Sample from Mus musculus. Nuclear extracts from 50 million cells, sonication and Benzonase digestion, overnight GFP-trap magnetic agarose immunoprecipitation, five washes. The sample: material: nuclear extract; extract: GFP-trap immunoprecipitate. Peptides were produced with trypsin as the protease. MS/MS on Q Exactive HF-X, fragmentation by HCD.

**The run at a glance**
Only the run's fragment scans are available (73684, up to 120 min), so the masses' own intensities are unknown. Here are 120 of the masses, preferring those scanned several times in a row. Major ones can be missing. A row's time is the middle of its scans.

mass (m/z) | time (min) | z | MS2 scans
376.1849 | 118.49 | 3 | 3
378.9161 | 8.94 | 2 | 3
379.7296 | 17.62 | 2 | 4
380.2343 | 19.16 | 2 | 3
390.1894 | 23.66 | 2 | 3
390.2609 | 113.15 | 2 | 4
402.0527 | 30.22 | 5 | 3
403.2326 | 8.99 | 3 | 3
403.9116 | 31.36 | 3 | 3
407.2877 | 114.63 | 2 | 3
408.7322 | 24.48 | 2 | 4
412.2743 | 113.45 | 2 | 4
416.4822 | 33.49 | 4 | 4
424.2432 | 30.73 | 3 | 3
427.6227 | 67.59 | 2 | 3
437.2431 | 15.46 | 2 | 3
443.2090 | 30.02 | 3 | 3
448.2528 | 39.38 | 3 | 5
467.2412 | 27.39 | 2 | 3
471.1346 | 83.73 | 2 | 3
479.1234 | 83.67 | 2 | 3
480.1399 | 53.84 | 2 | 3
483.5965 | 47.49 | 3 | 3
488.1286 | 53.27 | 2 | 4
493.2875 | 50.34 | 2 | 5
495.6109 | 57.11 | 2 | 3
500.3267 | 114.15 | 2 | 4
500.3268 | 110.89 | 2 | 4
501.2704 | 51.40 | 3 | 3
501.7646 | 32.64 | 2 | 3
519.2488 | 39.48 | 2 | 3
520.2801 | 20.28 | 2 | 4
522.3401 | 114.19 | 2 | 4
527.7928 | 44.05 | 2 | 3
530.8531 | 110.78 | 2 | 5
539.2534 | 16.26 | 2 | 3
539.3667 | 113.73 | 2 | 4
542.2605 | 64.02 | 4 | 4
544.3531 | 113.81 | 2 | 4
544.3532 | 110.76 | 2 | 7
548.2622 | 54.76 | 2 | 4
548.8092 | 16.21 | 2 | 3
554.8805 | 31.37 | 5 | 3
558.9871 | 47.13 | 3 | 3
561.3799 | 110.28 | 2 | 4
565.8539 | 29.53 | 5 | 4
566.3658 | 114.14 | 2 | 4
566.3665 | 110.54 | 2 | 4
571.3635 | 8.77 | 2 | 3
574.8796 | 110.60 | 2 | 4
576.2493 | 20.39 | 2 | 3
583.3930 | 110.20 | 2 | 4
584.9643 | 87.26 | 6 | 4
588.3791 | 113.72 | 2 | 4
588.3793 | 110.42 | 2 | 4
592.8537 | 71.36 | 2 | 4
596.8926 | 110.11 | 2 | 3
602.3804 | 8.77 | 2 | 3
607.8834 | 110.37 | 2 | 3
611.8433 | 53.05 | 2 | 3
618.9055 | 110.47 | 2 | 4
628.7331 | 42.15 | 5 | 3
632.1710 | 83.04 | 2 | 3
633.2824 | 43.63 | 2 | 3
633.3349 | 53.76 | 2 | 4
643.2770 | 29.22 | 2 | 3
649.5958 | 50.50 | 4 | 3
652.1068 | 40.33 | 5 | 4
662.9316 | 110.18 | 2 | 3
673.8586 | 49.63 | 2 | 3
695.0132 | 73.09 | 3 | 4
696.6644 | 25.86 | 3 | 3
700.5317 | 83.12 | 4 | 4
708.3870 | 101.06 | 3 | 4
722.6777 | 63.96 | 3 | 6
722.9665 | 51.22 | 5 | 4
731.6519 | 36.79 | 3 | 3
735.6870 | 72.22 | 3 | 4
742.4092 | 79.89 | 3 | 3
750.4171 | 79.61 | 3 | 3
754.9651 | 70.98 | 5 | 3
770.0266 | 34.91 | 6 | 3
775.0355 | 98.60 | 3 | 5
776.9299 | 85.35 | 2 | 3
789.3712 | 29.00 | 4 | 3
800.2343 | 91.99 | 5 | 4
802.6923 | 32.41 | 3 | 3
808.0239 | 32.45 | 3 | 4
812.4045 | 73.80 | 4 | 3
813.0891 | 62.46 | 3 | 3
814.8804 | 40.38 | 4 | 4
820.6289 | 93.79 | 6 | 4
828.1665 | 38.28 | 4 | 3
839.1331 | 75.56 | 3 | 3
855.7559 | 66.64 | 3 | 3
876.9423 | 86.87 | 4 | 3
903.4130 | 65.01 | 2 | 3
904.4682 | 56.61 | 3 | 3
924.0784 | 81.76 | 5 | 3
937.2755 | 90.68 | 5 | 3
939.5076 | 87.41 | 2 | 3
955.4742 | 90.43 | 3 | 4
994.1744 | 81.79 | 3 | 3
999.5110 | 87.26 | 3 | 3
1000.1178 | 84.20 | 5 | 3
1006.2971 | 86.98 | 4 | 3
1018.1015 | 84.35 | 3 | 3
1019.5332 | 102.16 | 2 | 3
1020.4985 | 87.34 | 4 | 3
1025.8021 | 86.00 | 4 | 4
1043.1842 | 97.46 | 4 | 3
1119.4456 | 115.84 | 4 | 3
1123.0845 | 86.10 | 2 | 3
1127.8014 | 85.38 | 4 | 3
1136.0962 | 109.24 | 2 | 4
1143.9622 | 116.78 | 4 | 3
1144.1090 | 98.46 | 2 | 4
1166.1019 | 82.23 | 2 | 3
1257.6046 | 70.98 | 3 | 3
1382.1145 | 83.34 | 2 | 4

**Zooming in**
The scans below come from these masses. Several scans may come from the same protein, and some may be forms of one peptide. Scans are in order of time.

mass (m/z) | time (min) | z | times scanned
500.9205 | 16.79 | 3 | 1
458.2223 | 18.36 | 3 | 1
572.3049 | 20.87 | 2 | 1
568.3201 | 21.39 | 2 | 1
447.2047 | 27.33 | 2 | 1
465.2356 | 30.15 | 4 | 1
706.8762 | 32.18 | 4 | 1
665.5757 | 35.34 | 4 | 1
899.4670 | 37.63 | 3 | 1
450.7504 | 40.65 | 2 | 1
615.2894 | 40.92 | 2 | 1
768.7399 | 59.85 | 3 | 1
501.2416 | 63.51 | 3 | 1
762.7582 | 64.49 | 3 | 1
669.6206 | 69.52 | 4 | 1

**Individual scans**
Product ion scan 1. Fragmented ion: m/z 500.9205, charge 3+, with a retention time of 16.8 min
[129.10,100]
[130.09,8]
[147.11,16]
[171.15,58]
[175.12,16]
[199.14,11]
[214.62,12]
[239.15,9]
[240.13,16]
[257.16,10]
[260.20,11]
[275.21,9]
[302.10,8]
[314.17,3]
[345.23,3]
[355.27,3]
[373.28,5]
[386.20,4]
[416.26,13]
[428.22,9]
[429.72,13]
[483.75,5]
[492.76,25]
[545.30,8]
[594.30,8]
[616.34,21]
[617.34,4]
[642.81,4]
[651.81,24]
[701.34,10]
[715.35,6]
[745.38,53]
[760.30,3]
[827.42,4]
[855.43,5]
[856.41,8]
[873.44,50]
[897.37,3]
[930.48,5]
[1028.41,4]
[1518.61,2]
Sequence: VVDADASKGDHMKK [high, 99%]
Source protein: BCL-6 corepressor (Bcor, Q8CGN4)
Fragment ions: y1 147.11; y2 275.21; y6 715.35; y8 930.48; y11++ 594.30; y12++ 651.81; y13++ 701.34; b2 199.14; b3 314.17; y1-H2O 129.10; y1-NH3 130.09; y9-NH3++ 492.76; y12-H2O++ 642.81; a2 171.15; internal-DAD 302.10
Probable co-eluting peptide: KQEAEAAVR (2+, m/z 501.27): y1 175.12; b2 257.16; y3 345.23; b3 386.20; y4 416.26; y5 545.30; y6 616.34; y7 745.38; y8 873.44

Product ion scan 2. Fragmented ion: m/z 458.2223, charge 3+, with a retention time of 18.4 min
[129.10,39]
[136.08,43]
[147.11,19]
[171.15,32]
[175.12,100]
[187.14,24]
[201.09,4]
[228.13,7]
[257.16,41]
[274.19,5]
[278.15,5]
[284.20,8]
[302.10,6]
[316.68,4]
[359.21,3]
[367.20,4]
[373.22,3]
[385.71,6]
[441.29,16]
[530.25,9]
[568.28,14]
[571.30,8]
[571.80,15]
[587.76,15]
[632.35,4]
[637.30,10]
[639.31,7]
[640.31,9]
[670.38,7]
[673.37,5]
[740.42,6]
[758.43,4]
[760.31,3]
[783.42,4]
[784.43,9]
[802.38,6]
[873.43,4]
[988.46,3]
Against scan 1, the neutral mass is about 128.09 Da lighter. Shared peaks include scan 1's y1. Moved by the same mass, divided by the ion's charge: that scan's y8 to 802.38 (y7 here), y12++ to 587.76 (y11++ here), y13++ to 637.30 (y12++ here).
Sequence: VVDADASKGDHMK [high, 99%]
Source protein: BCL-6 corepressor (Bcor, Q8CGN4)
Fragment ions: y1 147.11; y2 278.15; y4 530.25; y7 802.38; y8 873.43; y9 988.46; y11++ 587.76; y12++ 637.30; y1-H2O 129.10; b4-H2O 367.20; a2 171.15; internal-DAD 302.10

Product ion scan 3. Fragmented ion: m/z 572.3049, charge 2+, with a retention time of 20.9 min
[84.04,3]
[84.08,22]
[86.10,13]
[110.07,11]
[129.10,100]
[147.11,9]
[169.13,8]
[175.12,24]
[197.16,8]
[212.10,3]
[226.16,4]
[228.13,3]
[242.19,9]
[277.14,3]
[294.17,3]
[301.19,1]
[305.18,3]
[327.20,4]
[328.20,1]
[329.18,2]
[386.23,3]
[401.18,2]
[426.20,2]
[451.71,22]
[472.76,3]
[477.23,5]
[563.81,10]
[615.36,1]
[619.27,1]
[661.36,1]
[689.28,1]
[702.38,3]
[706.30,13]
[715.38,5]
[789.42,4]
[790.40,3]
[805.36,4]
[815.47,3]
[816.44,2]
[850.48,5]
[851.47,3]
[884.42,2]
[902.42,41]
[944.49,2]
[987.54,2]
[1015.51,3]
Sequence: KIPVNDGDASK [high, 99%]
Source protein: BCL-6 corepressor (Bcor, Q8CGN4)
Fragment ions: y1 147.11; y3 305.18; y5 477.23; y7 706.30; y8 805.36; y9 902.42; y9++ 451.71; y10 1015.51; b2 242.19; y1-H2O 129.10; y7-NH3 689.28; y9-H2O 884.42; internal-PVND 426.20; imm(K-NH3) 84.08; imm(L/I) 86.10

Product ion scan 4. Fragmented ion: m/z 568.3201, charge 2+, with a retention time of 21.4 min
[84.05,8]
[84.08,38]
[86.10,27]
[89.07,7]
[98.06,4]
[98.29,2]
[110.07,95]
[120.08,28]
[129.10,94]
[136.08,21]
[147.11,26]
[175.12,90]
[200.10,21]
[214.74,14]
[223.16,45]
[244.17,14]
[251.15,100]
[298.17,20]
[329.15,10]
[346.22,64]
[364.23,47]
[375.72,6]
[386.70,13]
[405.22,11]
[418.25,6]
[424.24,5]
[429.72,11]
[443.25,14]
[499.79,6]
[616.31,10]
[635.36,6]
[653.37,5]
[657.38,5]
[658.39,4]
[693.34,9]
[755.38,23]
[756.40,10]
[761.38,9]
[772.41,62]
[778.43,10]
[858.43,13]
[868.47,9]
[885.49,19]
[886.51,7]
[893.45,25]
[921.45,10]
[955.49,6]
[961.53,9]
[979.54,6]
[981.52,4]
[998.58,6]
Sequence: HLIPQESRR [high, 99%]
Source protein: BCL-6 corepressor (Bcor, Q8CGN4)
Fragment ions: y1 175.12; y3 418.25; y6 772.41; y6++ 386.70; y7 885.49; y7++ 443.25; y8 998.58; y8++ 499.79; b2 251.15; b3 364.23; b8 961.53; y6-NH3 755.38; y7-NH3 868.47; b3-H2O 346.22; a2 223.16; imm(E-H2O) 84.05; imm(L/I) 86.10; imm(H) 110.07

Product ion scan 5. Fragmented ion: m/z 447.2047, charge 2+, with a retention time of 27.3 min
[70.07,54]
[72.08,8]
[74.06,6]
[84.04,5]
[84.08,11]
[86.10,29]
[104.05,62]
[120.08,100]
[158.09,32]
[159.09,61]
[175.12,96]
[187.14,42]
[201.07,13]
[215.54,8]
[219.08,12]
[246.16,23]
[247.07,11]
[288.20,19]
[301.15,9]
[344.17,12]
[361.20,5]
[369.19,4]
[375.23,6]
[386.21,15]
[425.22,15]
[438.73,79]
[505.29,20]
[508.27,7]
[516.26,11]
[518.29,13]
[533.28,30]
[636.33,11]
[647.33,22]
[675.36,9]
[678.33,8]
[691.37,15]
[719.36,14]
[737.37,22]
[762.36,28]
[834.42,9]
Sequence: MDETEIR [high, 99%]
Source protein: Deleted in azoospermia-like (Dazl, Q64368)
Fragment ions: y1 175.12; y2 288.20; y4 518.29; y5 647.33; y6 762.36; b2 247.07; y1-NH3 158.09; a2 219.08; imm(T) 74.06; imm(E-H2O) 84.04; imm(L/I) 86.10; imm(M) 104.05

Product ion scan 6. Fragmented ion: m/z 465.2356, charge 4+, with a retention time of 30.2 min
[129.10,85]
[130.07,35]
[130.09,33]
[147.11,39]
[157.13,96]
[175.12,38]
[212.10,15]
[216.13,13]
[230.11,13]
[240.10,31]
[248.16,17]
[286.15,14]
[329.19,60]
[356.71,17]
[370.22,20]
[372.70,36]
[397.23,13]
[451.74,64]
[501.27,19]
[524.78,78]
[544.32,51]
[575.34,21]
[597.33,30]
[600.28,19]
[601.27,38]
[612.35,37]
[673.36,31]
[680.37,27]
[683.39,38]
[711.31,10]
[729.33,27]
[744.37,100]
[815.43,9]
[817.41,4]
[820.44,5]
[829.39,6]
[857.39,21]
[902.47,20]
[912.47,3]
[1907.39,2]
Sequence: ERWEQQVSAAESKPGR [high, 99%]
Source protein: BCL-6 corepressor (Bcor, Q8CGN4)
Fragment ions: y1 175.12; y3 329.19; y5 544.32; y6 673.36; y7++ 372.70; y8 815.43; y9 902.47; y9++ 451.74; y10++ 501.27; b2 286.15; b4 601.27; b5 729.33; b6 857.39; b5-H2O 711.31; internal-SAA-H2O 212.10; internal-SAA 230.11

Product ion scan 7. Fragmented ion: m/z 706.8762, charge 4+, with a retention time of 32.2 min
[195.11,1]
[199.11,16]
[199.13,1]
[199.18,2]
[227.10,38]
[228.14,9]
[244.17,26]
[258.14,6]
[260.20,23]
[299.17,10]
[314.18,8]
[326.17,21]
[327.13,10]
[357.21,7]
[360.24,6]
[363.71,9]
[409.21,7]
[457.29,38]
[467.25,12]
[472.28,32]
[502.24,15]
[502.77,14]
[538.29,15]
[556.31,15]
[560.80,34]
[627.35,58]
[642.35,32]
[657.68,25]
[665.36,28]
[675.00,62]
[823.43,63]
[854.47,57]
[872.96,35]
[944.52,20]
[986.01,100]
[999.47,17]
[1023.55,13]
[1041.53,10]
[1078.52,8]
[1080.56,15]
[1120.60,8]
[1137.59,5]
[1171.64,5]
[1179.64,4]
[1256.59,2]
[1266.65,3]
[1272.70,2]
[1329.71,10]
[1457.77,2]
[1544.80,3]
Sequence: KEVAQAVQPEVTSQGTNITEEKPGRK [high, 99%]
Source protein: BCL-6 corepressor (Bcor, Q8CGN4)
Fragment ions: y3 360.24; y4 457.29; y8 944.52; y10 1171.64; y11 1272.70; y12 1329.71; y12++ 665.36; y13 1457.77; y14 1544.80; y15++ 823.43; y16++ 872.96; y18++ 986.01; y18+++ 657.68; b2 258.14; b3 357.21; b5 556.31; b6 627.35; b6++ 314.18; b7++ 363.71; b8 854.47; b10 1080.56; b11 1179.64; y19-NH3++ 1041.53; internal-PE-CO 199.11; internal-PE 227.10; internal-VQ 228.14; internal-VAQ 299.17; internal-PEV 326.17

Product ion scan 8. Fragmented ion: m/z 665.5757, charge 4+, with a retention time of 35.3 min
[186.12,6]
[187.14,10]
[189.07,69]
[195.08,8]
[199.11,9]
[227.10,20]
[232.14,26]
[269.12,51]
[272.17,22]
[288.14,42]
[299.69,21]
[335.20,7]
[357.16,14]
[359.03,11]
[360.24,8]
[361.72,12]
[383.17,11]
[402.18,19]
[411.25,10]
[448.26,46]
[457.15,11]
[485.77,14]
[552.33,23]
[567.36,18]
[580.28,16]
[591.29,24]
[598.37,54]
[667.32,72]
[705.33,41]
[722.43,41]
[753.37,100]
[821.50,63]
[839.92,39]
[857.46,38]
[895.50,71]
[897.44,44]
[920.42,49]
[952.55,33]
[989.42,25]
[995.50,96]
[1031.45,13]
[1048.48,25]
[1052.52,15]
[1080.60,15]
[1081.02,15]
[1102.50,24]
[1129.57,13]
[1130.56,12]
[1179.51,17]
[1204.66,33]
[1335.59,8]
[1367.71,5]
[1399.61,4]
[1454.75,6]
Sequence: MGVNPGNPVDSHSYPHIQNSKQPR [high, 99%]
Source protein: BCL-6 corepressor (Bcor, Q8CGN4)
Fragment ions: y2 272.17; y7 857.46; y8++ 485.77; y10 1204.66; y11 1367.71; y12 1454.75; y14++ 839.92; y15++ 897.44; y17++ 995.50; y18++ 1052.52; y20++ 1129.57; y20+++ 753.37; b2 189.07; b3 288.14; b4 402.18; internal-NPG 269.12; internal-NPGN 383.17
Probable co-eluting peptide: FKQEPEDDLPEAPPKTR (3+, m/z 666.34): y5 598.37; y8 895.50; b8 989.42; b9 1102.50

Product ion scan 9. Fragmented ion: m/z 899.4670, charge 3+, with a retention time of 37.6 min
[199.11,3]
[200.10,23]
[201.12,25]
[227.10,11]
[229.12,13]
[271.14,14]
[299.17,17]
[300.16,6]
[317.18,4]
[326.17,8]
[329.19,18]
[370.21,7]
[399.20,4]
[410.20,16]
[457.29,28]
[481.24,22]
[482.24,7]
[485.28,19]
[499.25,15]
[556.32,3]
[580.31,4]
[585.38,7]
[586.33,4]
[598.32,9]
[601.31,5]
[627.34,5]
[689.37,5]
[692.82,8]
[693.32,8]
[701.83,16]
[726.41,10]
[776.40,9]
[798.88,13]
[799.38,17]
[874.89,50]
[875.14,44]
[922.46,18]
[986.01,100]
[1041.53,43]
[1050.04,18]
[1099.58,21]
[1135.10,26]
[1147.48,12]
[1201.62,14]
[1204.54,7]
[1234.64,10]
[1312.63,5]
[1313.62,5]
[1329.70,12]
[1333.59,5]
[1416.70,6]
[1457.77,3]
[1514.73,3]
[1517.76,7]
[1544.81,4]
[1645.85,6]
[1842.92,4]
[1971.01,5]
Compared with scan 7, this peptide measures about 128.10 Da lighter. Recurring here: scan 7's y4, y12, y13, y14 and y18++. Moved by the same mass: scan 7's b3 to 229.12 (b2 here), b6 to 499.25 (b5 here).
Sequence: EVAQAVQPEVTSQGTNITEEKPGRK [high, 99%]
Source protein: BCL-6 corepressor (Bcor, Q8CGN4)
Fragment ions: y4 457.29; y5 585.38; y10++ 586.33; y12 1329.70; y13 1457.77; y14 1544.81; y15 1645.85; y18 1971.01; y18++ 986.01; y19++ 1050.04; y20++ 1099.58; y21++ 1135.10; y23++ 1234.64; b2 229.12; b3 300.16; b5 499.25; b6 598.32; y19-NH3++ 1041.53; b4-H2O 410.20; b5-H2O 481.24; b6-H2O 580.31; a2 201.12; internal-PE-CO 199.11; internal-AQ 200.10; internal-PE 227.10; internal-AQA 271.14; internal-VAQ 299.17; internal-PEV 326.17; internal-VAQA 370.21

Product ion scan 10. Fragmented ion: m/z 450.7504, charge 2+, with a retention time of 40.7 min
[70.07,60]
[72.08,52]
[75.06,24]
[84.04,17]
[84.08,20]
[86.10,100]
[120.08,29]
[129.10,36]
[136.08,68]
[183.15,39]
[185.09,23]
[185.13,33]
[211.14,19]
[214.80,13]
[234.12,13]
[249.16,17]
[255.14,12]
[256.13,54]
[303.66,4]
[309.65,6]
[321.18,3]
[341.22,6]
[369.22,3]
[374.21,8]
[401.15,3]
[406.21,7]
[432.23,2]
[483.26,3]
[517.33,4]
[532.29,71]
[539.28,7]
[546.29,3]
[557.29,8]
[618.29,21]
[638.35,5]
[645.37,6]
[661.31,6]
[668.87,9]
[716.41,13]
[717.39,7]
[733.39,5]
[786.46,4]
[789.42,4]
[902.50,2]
Sequence: SPAIPYPR [fairly high, 90%]
Source protein: BCL-6 corepressor (Bcor, Q8CGN4)
Fragment ions: y4 532.29; y5 645.37; y6 716.41; b2 185.09; b3 256.13; b4 369.22; y2-NH3 255.14; a4 341.22; internal-IP-CO 183.15; internal-AI 185.13; internal-IP 211.14; internal-IPY 374.21; imm(P) 70.07; imm(L/I) 86.10; imm(Y) 136.08

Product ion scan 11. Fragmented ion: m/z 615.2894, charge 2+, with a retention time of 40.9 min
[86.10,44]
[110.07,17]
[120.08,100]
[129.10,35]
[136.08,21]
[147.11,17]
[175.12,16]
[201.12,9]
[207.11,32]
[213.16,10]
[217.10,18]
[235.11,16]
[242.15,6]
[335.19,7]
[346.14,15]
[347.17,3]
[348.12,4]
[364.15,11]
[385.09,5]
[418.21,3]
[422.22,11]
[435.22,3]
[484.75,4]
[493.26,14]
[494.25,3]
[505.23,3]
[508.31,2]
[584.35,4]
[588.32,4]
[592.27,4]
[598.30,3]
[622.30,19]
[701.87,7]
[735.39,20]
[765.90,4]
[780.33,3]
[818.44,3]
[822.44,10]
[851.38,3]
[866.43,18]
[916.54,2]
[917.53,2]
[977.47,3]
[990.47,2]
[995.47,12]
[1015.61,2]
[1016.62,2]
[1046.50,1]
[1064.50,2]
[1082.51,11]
Sequence: FSEMLEASSTK [high, 99%]
Source protein: BCL-6 corepressor (Bcor, Q8CGN4)
Fragment ions: y1 147.11; y3 335.19; y4 422.22; y5 493.26; y6 622.30; y7 735.39; y8 866.43; y9 995.47; y10 1082.51; b2 235.11; b3 364.15; y1-H2O 129.10; y9-H2O 977.47; b2-H2O 217.10; b3-H2O 346.14; a2 207.11; internal-SEM 348.12; imm(L/I) 86.10; imm(F) 120.08

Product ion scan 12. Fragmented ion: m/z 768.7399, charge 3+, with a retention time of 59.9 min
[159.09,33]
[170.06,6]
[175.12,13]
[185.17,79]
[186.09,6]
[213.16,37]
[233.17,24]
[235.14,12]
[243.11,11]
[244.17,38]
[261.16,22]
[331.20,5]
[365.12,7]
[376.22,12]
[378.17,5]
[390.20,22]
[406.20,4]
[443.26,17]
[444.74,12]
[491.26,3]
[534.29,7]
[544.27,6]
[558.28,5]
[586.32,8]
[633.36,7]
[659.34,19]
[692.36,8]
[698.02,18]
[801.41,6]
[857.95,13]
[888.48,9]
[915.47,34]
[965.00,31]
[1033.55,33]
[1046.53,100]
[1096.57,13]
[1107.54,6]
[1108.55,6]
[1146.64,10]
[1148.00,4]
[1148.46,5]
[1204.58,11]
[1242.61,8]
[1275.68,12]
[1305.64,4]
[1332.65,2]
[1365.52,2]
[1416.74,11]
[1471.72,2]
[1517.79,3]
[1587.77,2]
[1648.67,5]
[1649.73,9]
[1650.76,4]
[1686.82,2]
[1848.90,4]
Sequence: LVYVDLLREEADTKTDAGAPK [high, 99%]
Source protein: BCL-6 corepressor (Bcor, Q8CGN4)
Fragment ions: y2 244.17; y5 443.26; y6 558.28; y7 659.34; y9 888.48; y9++ 444.74; y15++ 801.41; y16++ 857.95; y17++ 915.47; y18++ 965.00; y19++ 1046.53; y19+++ 698.02; b2 213.16; b3 376.22; b12 1416.74; b13 1517.79; y14-NH3 1471.72; a2 185.17; internal-YVD 378.17

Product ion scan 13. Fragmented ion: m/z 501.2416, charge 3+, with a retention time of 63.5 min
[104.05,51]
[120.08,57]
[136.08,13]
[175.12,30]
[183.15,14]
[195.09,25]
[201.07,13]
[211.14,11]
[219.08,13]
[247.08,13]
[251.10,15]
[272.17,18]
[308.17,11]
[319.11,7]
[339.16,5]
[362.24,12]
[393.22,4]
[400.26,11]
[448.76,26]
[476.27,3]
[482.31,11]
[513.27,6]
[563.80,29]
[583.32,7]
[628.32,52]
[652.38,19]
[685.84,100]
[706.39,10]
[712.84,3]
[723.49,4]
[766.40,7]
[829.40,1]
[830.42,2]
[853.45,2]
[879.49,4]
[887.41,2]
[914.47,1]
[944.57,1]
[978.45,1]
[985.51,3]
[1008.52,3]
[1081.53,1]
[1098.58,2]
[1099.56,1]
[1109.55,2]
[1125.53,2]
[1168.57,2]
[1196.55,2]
Sequence: MDETEIRSFFAR [high, 99%]
Source protein: Deleted in azoospermia-like (Dazl, Q64368)
Fragment ions: y1 175.12; y3 393.22; y7++ 448.76; y9++ 563.80; y10++ 628.32; y11++ 685.84; b2 247.08; y6-NH3 766.40; y7-NH3 879.49; y8-NH3 1008.52; a2 219.08; imm(M) 104.05; imm(F) 120.08

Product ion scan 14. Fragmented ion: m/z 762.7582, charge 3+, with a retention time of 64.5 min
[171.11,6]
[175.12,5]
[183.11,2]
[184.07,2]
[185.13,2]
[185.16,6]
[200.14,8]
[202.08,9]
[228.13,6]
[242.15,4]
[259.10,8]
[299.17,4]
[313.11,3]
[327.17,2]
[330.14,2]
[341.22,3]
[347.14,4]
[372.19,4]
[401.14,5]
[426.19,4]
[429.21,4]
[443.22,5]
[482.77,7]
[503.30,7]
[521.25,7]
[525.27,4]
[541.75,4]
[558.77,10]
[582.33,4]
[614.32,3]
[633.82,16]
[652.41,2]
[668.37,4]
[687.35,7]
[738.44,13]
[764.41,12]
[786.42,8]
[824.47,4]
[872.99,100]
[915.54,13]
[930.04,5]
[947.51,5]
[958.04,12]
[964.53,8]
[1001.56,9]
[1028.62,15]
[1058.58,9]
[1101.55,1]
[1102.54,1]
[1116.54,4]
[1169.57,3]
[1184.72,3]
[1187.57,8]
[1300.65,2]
Sequence: AVNSGLPGDTALLLPPSPRPSAR [fairly high, 90%]
Source protein: BCL-6 corepressor (Bcor, Q8CGN4)
Fragment ions: y1 175.12; y9 964.53; y9++ 482.77; y14++ 738.44; y16++ 824.47; y17++ 872.99; y19++ 958.04; y20++ 1001.56; y21++ 1058.58; b2 171.11; b4 372.19; b5 429.21; y9-NH3 947.51; b6-NH3 525.27; internal-NS-H2O 184.07; internal-AL 185.13; internal-NS 202.08; internal-NSG 259.10

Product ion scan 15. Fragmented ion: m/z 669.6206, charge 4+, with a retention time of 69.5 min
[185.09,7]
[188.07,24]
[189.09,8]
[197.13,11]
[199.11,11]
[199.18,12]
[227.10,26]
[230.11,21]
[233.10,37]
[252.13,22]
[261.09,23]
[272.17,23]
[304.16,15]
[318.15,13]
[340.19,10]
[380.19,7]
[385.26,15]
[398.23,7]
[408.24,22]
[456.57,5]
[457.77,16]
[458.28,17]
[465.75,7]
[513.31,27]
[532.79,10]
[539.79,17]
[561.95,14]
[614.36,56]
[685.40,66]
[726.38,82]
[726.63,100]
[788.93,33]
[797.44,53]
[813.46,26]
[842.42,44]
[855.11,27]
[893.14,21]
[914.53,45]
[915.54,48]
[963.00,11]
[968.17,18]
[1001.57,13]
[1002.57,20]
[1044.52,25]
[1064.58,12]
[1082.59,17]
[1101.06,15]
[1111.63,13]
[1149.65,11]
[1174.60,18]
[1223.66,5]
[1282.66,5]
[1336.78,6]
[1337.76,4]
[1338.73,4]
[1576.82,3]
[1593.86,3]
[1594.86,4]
Sequence: QEPKPFDRLQQLLPATQATQLPR [fairly high, 90%]
Source protein: BCL-6 corepressor (Bcor, Q8CGN4)
Fragment ions: y2 272.17; y3 385.26; y4 513.31; y5 614.36; y6 685.40; y7 813.46; y10 1082.59; b11+++ 456.57; b13++ 797.44; y7-H2O++ 398.23; y10-H2O 1064.58; y10-H2O++ 532.79; b13-NH3++ 788.93; a2 230.11

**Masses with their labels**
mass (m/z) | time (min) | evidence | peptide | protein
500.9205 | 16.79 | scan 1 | VVDADASKGDHMKK | Bcor
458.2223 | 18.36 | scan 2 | VVDADASKGDHMK | Bcor
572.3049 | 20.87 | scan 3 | KIPVNDGDASK | Bcor
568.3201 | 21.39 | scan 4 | HLIPQESRR | Bcor
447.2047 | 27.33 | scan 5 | MDETEIR | Dazl
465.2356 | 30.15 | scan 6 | ERWEQQVSAAESKPGR | Bcor
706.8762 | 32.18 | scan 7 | KEVAQAVQPEVTSQGTNITEEKPGRK | Bcor
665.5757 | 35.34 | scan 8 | MGVNPGNPVDSHSYPHIQNSKQPR | Bcor
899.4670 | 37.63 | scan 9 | EVAQAVQPEVTSQGTNITEEKPGRK | Bcor
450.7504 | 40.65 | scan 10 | SPAIPYPR | Bcor
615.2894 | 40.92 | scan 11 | FSEMLEASSTK | Bcor
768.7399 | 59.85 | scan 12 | LVYVDLLREEADTKTDAGAPK | Bcor
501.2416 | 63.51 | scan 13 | MDETEIRSFFAR | Dazl
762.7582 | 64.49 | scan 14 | AVNSGLPGDTALLLPPSPRPSAR | Bcor
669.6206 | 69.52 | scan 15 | QEPKPFDRLQQLLPATQATQLPR | Bcor

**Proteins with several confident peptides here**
- Scans 1, 2, 3, 4, 6, 7, 8, 9, 10, 11, 12, 14 and 15: 13 peptides of BCL-6 corepressor (Bcor, Q8CGN4). These scans cover residues 30-40, 291-314, 320-342, 447-460, 649-656, 765-775, 804-824, 1219-1234, 1238-1263, 1370-1378 and 1418-1440 of its 1759 residues.
- Scans 5 and 13: 2 peptides of Deleted in azoospermia-like (Dazl, Q64368). These scans cover residues 51-62 of its 298 residues.